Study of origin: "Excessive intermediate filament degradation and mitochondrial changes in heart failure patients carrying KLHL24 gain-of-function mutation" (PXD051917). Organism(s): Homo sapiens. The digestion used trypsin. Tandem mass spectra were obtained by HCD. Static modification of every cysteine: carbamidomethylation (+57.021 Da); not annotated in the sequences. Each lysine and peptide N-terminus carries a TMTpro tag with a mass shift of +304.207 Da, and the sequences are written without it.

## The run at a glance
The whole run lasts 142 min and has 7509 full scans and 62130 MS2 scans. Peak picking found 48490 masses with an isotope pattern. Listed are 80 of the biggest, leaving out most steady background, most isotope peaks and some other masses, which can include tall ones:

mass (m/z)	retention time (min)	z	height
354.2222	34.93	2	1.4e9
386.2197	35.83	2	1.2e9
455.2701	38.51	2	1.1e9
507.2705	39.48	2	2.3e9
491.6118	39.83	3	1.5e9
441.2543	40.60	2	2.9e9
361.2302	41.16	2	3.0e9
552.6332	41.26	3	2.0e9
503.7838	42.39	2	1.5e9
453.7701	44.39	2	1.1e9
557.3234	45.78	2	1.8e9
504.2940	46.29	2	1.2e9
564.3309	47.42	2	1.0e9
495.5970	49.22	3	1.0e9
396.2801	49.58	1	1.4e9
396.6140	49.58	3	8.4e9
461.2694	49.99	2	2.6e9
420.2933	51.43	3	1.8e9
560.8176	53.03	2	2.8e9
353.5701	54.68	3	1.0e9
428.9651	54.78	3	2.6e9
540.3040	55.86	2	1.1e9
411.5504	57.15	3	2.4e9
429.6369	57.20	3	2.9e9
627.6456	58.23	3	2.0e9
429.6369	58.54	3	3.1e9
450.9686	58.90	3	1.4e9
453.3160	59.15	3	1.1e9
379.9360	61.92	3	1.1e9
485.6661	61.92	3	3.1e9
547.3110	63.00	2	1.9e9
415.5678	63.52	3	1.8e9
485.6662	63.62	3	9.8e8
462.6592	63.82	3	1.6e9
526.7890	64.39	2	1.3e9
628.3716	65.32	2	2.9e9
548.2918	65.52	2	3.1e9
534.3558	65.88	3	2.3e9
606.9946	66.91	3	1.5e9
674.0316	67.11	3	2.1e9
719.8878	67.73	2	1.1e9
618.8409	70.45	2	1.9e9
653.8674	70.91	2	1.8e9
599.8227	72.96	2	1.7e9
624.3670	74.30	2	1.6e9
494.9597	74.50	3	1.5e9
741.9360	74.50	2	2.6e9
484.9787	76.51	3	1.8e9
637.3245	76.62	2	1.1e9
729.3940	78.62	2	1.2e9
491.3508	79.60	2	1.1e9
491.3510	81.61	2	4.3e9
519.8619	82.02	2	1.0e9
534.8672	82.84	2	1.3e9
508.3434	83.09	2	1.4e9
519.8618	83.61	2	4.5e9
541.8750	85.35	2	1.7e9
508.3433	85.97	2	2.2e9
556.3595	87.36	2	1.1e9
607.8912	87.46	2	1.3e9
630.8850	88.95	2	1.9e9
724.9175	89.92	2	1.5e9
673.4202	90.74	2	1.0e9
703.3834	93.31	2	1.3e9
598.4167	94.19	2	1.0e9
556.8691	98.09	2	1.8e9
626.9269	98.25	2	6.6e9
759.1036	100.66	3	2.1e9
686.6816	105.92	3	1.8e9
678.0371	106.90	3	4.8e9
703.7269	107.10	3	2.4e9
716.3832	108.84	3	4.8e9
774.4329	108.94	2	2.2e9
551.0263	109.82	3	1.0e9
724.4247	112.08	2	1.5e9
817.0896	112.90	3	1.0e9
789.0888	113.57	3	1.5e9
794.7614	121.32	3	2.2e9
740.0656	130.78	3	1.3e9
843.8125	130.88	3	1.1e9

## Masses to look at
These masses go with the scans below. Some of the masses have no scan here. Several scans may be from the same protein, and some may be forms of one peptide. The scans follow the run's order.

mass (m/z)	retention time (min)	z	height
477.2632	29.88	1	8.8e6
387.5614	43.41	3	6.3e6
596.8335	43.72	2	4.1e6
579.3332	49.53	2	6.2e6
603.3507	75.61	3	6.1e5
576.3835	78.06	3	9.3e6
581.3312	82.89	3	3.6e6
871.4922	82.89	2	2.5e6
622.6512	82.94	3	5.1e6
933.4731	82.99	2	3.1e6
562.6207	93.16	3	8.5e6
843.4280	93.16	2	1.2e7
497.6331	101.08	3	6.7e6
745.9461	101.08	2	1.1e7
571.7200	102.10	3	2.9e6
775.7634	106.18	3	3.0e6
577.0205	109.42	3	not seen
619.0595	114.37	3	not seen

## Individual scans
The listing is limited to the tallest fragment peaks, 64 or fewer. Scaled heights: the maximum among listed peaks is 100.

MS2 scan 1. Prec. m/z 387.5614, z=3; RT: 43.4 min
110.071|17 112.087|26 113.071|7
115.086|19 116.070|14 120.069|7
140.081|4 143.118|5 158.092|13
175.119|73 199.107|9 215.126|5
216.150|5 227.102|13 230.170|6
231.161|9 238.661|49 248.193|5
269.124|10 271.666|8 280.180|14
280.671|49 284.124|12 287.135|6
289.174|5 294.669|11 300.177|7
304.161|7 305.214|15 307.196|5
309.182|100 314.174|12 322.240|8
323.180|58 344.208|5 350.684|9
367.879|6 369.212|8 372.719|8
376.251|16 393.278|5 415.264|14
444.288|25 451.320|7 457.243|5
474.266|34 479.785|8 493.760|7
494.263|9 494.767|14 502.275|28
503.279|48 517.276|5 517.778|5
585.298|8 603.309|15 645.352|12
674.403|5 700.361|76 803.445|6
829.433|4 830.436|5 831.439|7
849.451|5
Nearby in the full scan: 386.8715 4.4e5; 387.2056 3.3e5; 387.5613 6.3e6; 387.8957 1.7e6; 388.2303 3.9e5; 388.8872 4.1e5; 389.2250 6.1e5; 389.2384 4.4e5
Peak annotations: 175.119 = y1 +R | 304.161 = y2 +E | 474.266 = y4 +GI | 603.309 = y5 +E | 700.361 = y6 +P | 350.684 = y6^2 | 231.161 = b1^2 +R | 344.208 = b3^2 +PE | 372.719 = b4^2 +G | 158.092 = y1-NH3 | 287.135 = y2-NH3 | 457.243 = y4-NH3 | 585.298 = y5-H2O | 284.124 = int(PEG) | 112.087 = Imm-R-NH3 | 305.214 = cleaved tag
Call: RPEGIER 0.99
Protein: STING ER exit protein (STEEP1, Q9H5V9)

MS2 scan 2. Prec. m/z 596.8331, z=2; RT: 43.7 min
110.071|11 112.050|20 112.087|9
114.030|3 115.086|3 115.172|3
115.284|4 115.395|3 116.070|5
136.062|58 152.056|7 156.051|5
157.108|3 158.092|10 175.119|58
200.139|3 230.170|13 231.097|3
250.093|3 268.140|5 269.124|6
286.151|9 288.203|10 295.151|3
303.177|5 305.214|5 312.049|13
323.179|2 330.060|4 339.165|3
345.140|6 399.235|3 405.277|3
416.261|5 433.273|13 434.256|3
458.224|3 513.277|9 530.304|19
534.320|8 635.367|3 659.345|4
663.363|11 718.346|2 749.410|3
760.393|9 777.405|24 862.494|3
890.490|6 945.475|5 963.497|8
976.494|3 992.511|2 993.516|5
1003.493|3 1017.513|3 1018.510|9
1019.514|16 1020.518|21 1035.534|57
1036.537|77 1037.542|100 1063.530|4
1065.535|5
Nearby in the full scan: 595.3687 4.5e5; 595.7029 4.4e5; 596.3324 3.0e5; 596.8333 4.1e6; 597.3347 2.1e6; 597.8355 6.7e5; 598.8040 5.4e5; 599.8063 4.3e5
Peak annotations: 175.119 = y1 +R | 303.177 = y2 +Q | 416.261 = y3 +L | 530.304 = y4 +N | 659.345 = y5 +E | 760.393 = y6 +T | 433.273 = b1 +Q | 534.320 = b2 +T | 663.363 = b3 +E | 777.405 = b4 +N | 890.490 = b5 +L | 157.108 = y1-H2O | 158.092 = y1-NH3 | 286.151 = y2-NH3 | 399.235 = y3-NH3 | 513.277 = y4-NH3 | 405.277 = a1 | 635.367 = a3 | 749.410 = a4 | 862.494 = a5 | 345.140 = int(TEN) | 458.224 = int(TENL) | 112.087 = Imm-R-NH3 | 305.214 = cleaved tag
Call: QTENLQR 0.99
Protein: Exocyst complex component 7 (EXOC7, Q9UPT5)

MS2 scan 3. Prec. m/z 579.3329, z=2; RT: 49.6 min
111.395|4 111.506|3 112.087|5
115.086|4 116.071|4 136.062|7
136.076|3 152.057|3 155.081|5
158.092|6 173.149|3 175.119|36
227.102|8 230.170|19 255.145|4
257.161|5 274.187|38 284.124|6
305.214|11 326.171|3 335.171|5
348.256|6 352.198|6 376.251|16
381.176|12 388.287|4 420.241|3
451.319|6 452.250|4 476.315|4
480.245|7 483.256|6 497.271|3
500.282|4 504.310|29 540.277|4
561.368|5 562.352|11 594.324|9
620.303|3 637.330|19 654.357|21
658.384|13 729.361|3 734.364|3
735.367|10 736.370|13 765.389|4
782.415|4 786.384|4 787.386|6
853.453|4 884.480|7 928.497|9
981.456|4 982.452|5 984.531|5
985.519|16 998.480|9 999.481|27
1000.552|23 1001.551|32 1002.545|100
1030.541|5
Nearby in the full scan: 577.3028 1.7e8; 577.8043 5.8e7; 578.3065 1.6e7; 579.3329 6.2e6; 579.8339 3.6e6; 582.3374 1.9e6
Peak annotations: 175.119 = y1 +R | 274.187 = y2 +V | 500.282 = y4 +PE | 654.357 = y6 +PG | 782.415 = y7 +Q | 376.251 = b1 +A | 504.310 = b2 +Q | 658.384 = b4 +PG | 884.480 = b6 +PE | 158.092 = y1-NH3 | 257.161 = y2-NH3 | 483.256 = y4-NH3 | 540.277 = y5-NH3 | 637.330 = y6-NH3 | 765.389 = y7-NH3 | 348.256 = a1 | 476.315 = a2 | 284.124 = int(GPE) | 326.171 = int(PEV) | 381.176 = int(PGPE) | 480.245 = int(PGPEV) | 112.087 = Imm-R-NH3 | 305.214 = cleaved tag
Call: AQPGPEVR 0.99
Protein: RNA polymerase II subunit A C-terminal domain phosphatase (CTDP1, Q9Y5B0)

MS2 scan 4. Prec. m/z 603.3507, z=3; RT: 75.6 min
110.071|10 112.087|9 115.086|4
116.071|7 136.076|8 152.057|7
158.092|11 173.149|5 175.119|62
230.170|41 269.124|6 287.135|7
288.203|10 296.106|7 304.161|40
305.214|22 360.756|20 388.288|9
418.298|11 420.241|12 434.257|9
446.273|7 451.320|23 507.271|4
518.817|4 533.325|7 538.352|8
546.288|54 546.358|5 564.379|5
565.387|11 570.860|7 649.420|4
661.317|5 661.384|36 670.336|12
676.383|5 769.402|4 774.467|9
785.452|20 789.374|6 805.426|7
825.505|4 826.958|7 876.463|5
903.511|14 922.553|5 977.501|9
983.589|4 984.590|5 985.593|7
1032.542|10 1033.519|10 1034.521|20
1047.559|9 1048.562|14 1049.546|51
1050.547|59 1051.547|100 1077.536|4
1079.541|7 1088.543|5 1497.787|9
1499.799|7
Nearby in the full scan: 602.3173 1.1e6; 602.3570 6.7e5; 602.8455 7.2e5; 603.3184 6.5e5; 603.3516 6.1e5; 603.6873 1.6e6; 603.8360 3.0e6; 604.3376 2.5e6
Peak annotations: 451.320 = y1 +K | 360.756 = y3^2 +IR | 434.257 = b1 +E | 676.383 = b3 +IE | 805.426 = b4 +E | 876.463 = b5 +A | 1088.543 = b7 +PD | 112.087 = Imm-R-NH3 | 305.214 = cleaved tag
Call: EIEEAPDIRK 0.90
Protein: RNA polymerase II subunit A C-terminal domain phosphatase (CTDP1, Q9Y5B0)

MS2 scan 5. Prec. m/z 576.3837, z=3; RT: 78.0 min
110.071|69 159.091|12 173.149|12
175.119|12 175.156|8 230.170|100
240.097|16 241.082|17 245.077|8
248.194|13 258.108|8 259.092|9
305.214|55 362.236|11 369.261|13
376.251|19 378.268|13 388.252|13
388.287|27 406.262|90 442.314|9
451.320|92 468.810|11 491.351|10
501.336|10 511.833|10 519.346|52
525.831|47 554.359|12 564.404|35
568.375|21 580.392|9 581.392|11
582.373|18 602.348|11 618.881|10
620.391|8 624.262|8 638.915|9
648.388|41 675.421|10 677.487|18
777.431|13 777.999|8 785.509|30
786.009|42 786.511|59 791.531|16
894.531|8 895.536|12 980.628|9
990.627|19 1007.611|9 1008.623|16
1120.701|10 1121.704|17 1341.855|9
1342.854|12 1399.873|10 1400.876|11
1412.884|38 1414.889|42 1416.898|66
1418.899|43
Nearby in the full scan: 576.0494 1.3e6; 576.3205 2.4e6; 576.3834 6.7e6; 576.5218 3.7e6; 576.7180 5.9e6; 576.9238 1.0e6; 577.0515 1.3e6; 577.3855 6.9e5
Peak annotations: 451.320 = y1 +K | 564.404 = y2 +L | 677.487 = y3 +L | 791.531 = y4 +N | 990.627 = y6 +AQ | 369.261 = b1^2 +K | 468.810 = b3^2 +AQ | 525.831 = b4^2 +N | 582.373 = b5^2 +L | 638.915 = b6^2 +L | 305.214 = cleaved tag
Call: KAQNLLK 0.99
Protein: Exocyst complex component 7 (EXOC7, Q9UPT5)

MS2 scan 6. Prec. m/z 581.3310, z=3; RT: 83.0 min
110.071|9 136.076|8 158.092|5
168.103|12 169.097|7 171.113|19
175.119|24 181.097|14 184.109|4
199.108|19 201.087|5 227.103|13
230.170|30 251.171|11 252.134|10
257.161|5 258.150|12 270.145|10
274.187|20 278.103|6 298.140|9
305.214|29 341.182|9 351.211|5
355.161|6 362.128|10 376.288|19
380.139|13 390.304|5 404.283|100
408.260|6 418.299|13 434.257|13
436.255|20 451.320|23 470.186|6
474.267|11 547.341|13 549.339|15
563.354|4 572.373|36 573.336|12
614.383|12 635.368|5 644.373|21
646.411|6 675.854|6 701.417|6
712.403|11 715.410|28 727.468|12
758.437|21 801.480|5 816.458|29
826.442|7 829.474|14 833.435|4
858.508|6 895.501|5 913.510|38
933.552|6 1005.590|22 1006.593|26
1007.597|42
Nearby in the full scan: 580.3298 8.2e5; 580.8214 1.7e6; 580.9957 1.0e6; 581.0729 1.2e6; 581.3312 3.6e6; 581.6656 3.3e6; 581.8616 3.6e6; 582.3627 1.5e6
Peak annotations: 175.119 = y1 +R | 274.187 = y2 +V | 474.267 = y4 +AE | 573.336 = y5 +V | 644.373 = y6 +A | 715.410 = y7 +A | 816.458 = y8 +T | 913.510 = y9 +P | 404.283 = b1 +V | 572.373 = b3 +PA | 701.417 = b4 +E | 758.437 = b5 +G | 829.474 = b6 +A | 158.092 = y1-NH3 | 257.161 = y2-NH3 | 895.501 = y9-H2O | 376.288 = a1 | 801.480 = a6 | 169.097 = int(PA) | 171.113 = int(AV) | 181.097 = int(PT-H2O) | 199.108 = int(PT) | 201.087 = int(AE) | 252.134 = int(APT-H2O) | 270.145 = int(APT) | 298.140 = int(PAE) | 341.182 = int(APTA) | 355.161 = int(PAEG) | 305.214 = cleaved tag
Call: VPAEGAPTAAVAEVR 0.99
Protein: RNA polymerase II subunit A C-terminal domain phosphatase (CTDP1, Q9Y5B0)

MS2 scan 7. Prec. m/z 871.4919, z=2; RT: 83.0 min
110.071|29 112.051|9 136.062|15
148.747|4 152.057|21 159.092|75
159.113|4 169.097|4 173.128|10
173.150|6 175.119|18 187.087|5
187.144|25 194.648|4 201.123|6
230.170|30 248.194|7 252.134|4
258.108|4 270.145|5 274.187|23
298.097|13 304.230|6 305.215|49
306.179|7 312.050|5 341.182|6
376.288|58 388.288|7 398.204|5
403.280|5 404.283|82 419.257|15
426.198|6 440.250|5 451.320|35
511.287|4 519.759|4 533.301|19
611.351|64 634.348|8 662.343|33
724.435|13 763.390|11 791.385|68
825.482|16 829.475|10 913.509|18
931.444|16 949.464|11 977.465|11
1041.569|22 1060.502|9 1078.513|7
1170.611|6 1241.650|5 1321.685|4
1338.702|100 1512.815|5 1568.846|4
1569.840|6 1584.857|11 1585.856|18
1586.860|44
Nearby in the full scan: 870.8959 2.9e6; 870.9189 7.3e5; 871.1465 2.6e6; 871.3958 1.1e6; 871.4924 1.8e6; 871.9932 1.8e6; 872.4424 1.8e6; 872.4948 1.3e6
The same neutral mass as scan 6, in a different charge state and at about the same time. The peaks in common include that scan's b1, b6, y1, y2 and y9.
Peak annotations: 175.119 = y1 +R | 274.187 = y2 +V | 913.509 = y9 | 1041.569 = y11 +GA | 1170.611 = y12 +E | 1241.650 = y13 +A | 1338.702 = y14 +P | 404.283 = b1 +V | 829.475 = b6 | 1321.685 = y14-NH3 | 376.288 = a1 | 252.134 = int(APT-H2O) | 258.108 = int(AEG) | 270.145 = int(APT) | 341.182 = int(APTA) | 426.198 = int(PAEGA) | 440.250 = int(PTAAV) | 511.287 = int(PTAAVA) | 305.215 = cleaved tag
Call: VPAEGAPTAAVAEVR 0.99
Protein: RNA polymerase II subunit A C-terminal domain phosphatase (CTDP1, Q9Y5B0)
Further peaks fit a co-eluting peptide: NNEEWTVDSCTECHCQNSVTICK (4+, m/z 870.64): 451.320 = y1 | 533.301 = b2 | 611.351 = y2 | 662.343 = b3 | 724.435 = y3 | 791.385 = b4 | 825.482 = y4 | 977.465 = b5 | 1078.513 = b6

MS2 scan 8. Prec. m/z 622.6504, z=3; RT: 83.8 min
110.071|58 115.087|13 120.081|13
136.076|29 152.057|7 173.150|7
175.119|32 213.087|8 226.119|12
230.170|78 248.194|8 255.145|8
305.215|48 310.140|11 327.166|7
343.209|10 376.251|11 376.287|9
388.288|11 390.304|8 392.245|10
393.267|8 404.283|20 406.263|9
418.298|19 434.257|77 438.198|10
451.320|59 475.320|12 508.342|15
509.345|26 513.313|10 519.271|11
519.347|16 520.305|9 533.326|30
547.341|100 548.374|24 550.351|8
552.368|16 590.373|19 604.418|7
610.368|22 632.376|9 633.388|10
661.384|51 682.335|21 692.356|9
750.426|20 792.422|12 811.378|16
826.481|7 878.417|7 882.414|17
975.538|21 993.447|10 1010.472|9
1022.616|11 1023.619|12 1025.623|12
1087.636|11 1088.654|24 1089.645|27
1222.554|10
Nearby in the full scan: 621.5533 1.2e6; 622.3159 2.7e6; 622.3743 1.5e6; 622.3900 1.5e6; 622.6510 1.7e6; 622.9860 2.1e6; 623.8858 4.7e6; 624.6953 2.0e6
Peak annotations: 175.119 = y1 +R | 519.271 = y4 +CIA | 682.335 = y5 +Y | 811.378 = y6 +E | 882.414 = y7 +A | 1010.472 = y8 +Q | 1222.554 = y10 +PD | 434.257 = b1 +E | 547.341 = b2 +L | 993.447 = y8-NH3 | 406.263 = a1 | 519.347 = a2 | 310.140 = int(PPD) | 438.198 = int(PPDQ) | 136.076 = Imm-Y | 305.215 = cleaved tag
Call: ELPPDQAEYCIAR 0.99
Protein: Alpha-actinin-1 (ACTN1, P12814) (or a close relative)

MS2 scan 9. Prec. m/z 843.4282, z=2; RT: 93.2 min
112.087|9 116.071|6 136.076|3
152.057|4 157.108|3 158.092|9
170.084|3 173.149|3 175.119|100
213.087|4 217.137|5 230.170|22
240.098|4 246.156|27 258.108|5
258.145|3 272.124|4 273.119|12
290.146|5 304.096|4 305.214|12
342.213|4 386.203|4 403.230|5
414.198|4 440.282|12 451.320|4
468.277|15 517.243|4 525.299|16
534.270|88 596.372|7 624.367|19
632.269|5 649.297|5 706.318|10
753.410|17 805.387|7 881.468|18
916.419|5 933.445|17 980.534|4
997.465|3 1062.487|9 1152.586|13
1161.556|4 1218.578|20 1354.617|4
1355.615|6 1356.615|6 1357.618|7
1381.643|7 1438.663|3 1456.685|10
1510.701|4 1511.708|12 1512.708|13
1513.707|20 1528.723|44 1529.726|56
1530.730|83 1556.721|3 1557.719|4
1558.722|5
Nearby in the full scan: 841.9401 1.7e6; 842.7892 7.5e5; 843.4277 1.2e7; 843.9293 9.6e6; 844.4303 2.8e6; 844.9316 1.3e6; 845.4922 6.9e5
Peak annotations: 175.119 = y1 +R | 290.146 = y2 +D | 403.230 = y3 +I | 534.270 = y4 +M | 649.297 = y5 +D | 706.318 = y6 +G | 805.387 = y7 +V | 933.445 = y8 +Q | 1062.487 = y9 +E | 1161.556 = y10 +V | 1218.578 = y11 +G | 468.277 = b1 +Y | 525.299 = b2 +G | 624.367 = b3 +V | 753.410 = b4 +E | 881.468 = b5 +Q | 980.534 = b6 +V | 1152.586 = b8 +GD | 157.108 = y1-H2O | 158.092 = y1-NH3 | 273.119 = y2-NH3 | 386.203 = y3-NH3 | 517.243 = y4-NH3 | 632.269 = y5-NH3 | 916.419 = y8-NH3 | 440.282 = a1 | 596.372 = a3 | 240.098 = int(EQ-H2O) | 258.108 = int(EQ) | 272.124 = int(VGD) | 304.096 = int(GDM) | 414.198 = int(GVEQ) | 112.087 = Imm-R-NH3 | 136.076 = Imm-Y | 305.214 = cleaved tag
Call: YGVEQVGDMIDR 0.99
Protein: Exocyst complex component 7 (EXOC7, Q9UPT5)

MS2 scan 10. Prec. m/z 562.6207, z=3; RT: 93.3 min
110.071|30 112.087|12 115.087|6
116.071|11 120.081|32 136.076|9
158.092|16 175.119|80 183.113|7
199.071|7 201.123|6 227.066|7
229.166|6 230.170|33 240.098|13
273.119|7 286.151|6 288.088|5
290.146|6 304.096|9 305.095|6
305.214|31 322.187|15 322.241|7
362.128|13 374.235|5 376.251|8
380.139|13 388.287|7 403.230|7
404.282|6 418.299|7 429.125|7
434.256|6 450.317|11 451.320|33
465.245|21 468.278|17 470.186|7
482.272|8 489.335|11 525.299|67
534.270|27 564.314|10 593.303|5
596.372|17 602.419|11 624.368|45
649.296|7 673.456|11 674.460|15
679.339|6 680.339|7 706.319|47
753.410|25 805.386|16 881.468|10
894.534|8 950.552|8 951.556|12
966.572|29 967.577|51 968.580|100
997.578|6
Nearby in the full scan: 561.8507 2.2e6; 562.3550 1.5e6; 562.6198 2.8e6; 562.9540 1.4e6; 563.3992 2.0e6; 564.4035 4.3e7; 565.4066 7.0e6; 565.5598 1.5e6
Same neutral mass as scan 9, at another charge and at about the same time. Recurring here: scan 9's b5, y1, y2, y3, y4, y5, y6 and y7.
Peak annotations: 175.119 = y1 +R | 290.146 = y2 +D | 403.230 = y3 +I | 534.270 = y4 +M | 649.296 = y5 +D | 706.319 = y6 +G | 805.386 = y7 +V | 468.278 = b1 +Y | 525.299 = b2 +G | 624.368 = b3 +V | 753.410 = b4 +E | 881.468 = b5 +Q | 158.092 = y1-NH3 | 273.119 = y2-NH3 | 596.372 = a3 | 304.096 = int(GDM) | 112.087 = Imm-R-NH3 | 136.076 = Imm-Y | 305.214 = cleaved tag
Call: YGVEQVGDMIDR 0.99
Protein: Exocyst complex component 7 (EXOC7, Q9UPT5)

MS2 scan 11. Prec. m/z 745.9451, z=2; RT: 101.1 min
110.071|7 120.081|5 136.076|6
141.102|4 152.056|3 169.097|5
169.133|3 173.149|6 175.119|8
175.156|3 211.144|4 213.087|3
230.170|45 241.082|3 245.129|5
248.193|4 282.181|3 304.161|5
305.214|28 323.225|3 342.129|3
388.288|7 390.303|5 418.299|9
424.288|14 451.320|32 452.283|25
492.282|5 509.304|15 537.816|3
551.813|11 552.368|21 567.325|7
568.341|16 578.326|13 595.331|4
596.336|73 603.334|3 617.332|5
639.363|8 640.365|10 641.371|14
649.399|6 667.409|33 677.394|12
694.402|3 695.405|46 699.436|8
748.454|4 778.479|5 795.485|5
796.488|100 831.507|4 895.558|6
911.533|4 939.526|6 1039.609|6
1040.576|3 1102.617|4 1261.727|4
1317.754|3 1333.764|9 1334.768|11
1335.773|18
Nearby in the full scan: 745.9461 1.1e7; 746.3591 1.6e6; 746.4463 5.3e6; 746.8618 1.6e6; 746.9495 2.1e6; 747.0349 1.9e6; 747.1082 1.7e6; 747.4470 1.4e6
Peak annotations: 451.320 = y1 +K | 552.368 = y2 +T | 699.436 = y3 +F | 796.488 = y4 +P | 895.558 = y5 +V | 1039.609 = y7 +GS | 452.283 = b1 +F | 509.304 = b2 +G | 596.336 = b3 +S | 695.405 = b4 +V | 939.526 = b6 +PF | 1040.576 = b7 +T | 778.479 = y4-H2O | 578.326 = b3-H2O | 677.394 = b4-H2O | 424.288 = a1 | 568.341 = a3 | 667.409 = a4 | 911.533 = a6 | 245.129 = int(PF) | 120.081 = Imm-F | 305.214 = cleaved tag
Call: FGSVPFTK 0.99
Protein: Exocyst complex component 7 (EXOC7, Q9UPT5)

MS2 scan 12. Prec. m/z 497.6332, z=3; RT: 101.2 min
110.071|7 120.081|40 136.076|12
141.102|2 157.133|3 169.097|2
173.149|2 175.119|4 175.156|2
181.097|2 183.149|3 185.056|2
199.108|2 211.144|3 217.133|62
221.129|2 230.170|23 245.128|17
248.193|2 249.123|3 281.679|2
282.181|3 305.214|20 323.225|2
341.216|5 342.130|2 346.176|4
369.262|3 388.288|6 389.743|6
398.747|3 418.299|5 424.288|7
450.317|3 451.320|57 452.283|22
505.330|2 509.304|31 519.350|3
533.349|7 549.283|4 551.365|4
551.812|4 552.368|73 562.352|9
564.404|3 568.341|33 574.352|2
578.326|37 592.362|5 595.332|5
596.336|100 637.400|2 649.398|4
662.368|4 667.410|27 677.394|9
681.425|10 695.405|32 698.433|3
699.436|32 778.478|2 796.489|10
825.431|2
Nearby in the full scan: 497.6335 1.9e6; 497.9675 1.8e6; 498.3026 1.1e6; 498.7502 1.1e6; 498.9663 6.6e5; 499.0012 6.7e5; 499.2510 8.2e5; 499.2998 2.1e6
Same neutral mass as scan 11, at another charge and at about the same time. Shared peaks include scan 11's b1, b2, b3, b4, y1, y2, y3 and y4.
Peak annotations: 451.320 = y1 +K | 552.368 = y2 +T | 699.436 = y3 +F | 796.489 = y4 +P | 398.747 = y4^2 | 452.283 = b1 +F | 509.304 = b2 +G | 596.336 = b3 +S | 695.405 = b4 +V | 681.425 = y3-H2O | 341.216 = y3-H2O^2 | 778.478 = y4-H2O | 389.743 = y4-H2O^2 | 578.326 = b3-H2O | 677.394 = b4-H2O | 424.288 = a1 | 568.341 = a3 | 667.410 = a4 | 217.133 = int(PF-CO) | 221.129 = int(FT-CO) | 245.128 = int(PF) | 249.123 = int(FT) | 346.176 = int(PFT) | 120.081 = Imm-F | 305.214 = cleaved tag
Call: FGSVPFTK 0.99
Protein: Exocyst complex component 7 (EXOC7, Q9UPT5)

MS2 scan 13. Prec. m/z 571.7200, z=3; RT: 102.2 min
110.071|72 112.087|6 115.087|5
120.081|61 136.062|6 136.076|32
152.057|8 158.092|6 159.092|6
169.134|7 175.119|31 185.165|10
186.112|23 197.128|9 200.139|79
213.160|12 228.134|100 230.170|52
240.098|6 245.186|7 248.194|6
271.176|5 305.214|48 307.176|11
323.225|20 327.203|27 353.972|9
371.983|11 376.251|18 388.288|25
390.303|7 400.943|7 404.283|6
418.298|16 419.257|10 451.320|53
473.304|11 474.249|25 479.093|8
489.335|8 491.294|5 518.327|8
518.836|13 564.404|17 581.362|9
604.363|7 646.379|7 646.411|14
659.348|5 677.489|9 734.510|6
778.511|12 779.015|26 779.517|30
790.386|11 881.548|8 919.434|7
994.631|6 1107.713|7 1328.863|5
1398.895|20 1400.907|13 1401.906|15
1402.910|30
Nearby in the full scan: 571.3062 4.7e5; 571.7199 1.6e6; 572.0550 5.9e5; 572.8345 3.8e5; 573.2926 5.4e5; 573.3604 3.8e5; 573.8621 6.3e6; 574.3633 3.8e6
Peak annotations: 451.320 = y1 +K | 564.404 = y2 +L | 677.489 = y3 +L | 376.251 = b1 +A | 489.335 = b2 +L | 518.836 = b4^2 +KD | 305.214 = cleaved tag
Call: ALKDLLK 0.60; else LAKDLLK 0.15
Another sequence also explains some of the peaks.

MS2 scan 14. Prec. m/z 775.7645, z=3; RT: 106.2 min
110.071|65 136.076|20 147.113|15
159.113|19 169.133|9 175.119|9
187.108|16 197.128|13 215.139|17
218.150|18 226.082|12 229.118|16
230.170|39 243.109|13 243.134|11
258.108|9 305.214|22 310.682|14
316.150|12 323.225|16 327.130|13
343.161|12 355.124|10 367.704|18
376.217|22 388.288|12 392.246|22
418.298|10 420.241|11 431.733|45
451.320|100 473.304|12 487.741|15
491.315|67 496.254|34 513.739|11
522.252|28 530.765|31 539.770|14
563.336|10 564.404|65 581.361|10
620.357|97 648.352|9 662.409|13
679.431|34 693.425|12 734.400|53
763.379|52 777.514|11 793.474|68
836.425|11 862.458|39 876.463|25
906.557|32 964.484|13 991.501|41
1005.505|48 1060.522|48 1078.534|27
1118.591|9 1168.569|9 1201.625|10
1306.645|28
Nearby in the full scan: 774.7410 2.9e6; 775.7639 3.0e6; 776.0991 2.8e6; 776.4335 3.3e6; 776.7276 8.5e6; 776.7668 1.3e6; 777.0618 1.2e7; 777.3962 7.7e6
Peak annotations: 451.320 = y1 +K | 564.404 = y2 +L | 679.431 = y3 +D | 793.474 = y4 +N | 906.557 = y5 +I | 392.246 = b1 +S | 491.315 = b2 +V | 620.357 = b3 +E | 734.400 = b4 +N | 862.458 = b5 +Q | 991.501 = b6 +E | 1078.534 = b7 +S | 1306.645 = b9 +VE | 662.409 = y3-NH3 | 473.304 = b2-H2O | 1060.522 = b7-H2O | 159.113 = int(SV-CO) | 187.108 = int(SV) | 215.139 = int(EI-CO) | 229.118 = int(VE) | 243.109 = int(NQ) | 243.134 = int(EI) | 258.108 = int(QE) | 316.150 = int(ESV) | 343.161 = int(VEN) | 305.214 = cleaved tag
Call: SVENQESVEIINDLK 0.99
Protein: Protein ELYS (AHCTF1, Q8WYP5)

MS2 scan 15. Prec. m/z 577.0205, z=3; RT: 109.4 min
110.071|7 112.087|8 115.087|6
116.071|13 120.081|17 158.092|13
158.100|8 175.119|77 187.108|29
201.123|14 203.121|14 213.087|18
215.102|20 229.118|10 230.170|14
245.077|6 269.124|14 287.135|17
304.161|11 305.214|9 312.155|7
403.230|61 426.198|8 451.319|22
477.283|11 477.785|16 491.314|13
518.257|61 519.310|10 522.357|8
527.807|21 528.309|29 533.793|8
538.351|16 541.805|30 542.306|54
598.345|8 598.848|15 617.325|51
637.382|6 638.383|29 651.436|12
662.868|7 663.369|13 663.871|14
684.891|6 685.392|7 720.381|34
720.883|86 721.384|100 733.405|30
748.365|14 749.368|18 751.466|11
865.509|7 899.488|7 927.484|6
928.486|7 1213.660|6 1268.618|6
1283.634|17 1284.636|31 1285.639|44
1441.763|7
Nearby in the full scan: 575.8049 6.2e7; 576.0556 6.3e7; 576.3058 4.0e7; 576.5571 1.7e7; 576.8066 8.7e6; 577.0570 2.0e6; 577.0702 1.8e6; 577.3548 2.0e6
Peak annotations: 451.319 = y1 +K | 538.351 = y2 +S | 651.436 = y3 +L | 491.314 = b2 +SV | 638.383 = b3 +F | 751.466 = b4 +I | 865.509 = b5 +N | 120.081 = Imm-F | 305.214 = cleaved tag
Call: SVFINNVLSK 0.90
Protein: Protein ELYS (AHCTF1, Q8WYP5)
Further peaks fit a co-eluting peptide: HRLQNEIEDLMVDVER (4+, m/z 575.80): 175.119 = y1 | 304.161 = y2 | 403.230 = y3 | 518.257 = y4 | 617.325 = y5 | 748.365 = y6

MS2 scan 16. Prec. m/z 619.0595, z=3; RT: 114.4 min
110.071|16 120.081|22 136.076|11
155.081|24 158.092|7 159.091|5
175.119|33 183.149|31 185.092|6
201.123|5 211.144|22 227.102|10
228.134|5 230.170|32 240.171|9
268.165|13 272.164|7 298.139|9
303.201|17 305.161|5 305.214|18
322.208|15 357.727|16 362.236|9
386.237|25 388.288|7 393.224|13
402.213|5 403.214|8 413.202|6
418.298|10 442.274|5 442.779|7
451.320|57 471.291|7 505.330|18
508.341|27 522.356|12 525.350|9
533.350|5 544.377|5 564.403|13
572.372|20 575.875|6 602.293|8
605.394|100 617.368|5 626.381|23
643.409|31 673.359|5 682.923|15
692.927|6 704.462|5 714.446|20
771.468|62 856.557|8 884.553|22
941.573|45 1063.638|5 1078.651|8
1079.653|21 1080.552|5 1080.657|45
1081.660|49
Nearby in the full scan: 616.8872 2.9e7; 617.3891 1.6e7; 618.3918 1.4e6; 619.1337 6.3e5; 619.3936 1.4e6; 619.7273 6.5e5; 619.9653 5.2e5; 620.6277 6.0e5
Peak annotations: 451.320 = y1 +K | 508.341 = y2 +G | 605.394 = y3 +P | 303.201 = y3^2 | 704.462 = y4 +V | 362.236 = b1 +G | 572.372 = b3 +PL | 643.409 = b4 +A | 714.446 = b5 +A | 771.468 = b6 +G | 884.553 = b7 +L | 941.573 = b8 +G | 544.377 = a3 | 856.557 = a7 | 228.134 = int(GLG) | 268.165 = int(LGP) | 305.214 = cleaved tag
Call: GPLAAGLGPLVPGK 0.99
Protein: Transcription factor MafG (MAFG, O15525)

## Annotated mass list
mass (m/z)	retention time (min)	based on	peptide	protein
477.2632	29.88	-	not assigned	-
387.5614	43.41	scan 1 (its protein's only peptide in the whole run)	RPEGIER	STEEP1 (rests on one peptide)
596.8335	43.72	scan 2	QTENLQR	EXOC7
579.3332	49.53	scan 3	AQPGPEVR	CTDP1
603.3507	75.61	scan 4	EIEEAPDIRK	CTDP1
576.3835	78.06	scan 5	KAQNLLK	EXOC7
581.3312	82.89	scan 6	VPAEGAPTAAVAEVR	CTDP1
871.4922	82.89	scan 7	VPAEGAPTAAVAEVR	CTDP1
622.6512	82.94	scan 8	ELPPDQAEYCIAR	ACTN1 (or a close relative)
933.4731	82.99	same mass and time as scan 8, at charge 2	ELPPDQAEYCIAR	ACTN1 (or a close relative)
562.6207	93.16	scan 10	YGVEQVGDMIDR	EXOC7
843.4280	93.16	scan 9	YGVEQVGDMIDR	EXOC7
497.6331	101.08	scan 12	FGSVPFTK	EXOC7
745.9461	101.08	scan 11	FGSVPFTK	EXOC7
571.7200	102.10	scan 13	ALKDLLK (uncertain)	-
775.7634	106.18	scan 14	SVENQESVEIINDLK	AHCTF1
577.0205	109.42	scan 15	SVFINNVLSK	AHCTF1
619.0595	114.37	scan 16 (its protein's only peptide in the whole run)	GPLAAGLGPLVPGK	MAFG (rests on one peptide)

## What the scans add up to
- Scans 2, 5, 9, 10, 11 and 12: 4 peptides of Exocyst complex component 7 (EXOC7, Q9UPT5). These scans cover residues 66-72, 274-280, 703-710 and 718-729 of its 735 residues.
- Scans 3, 4, 6 and 7: 3 peptides of RNA polymerase II subunit A C-terminal domain phosphatase (CTDP1, Q9Y5B0). These scans cover residues 9-23, 615-624 and 765-772 of its 961 residues.
- Scans 14 and 15: 2 peptides of Protein ELYS (AHCTF1, Q8WYP5). These scans cover residues 1052-1061 and 1878-1892 of its 2266 residues.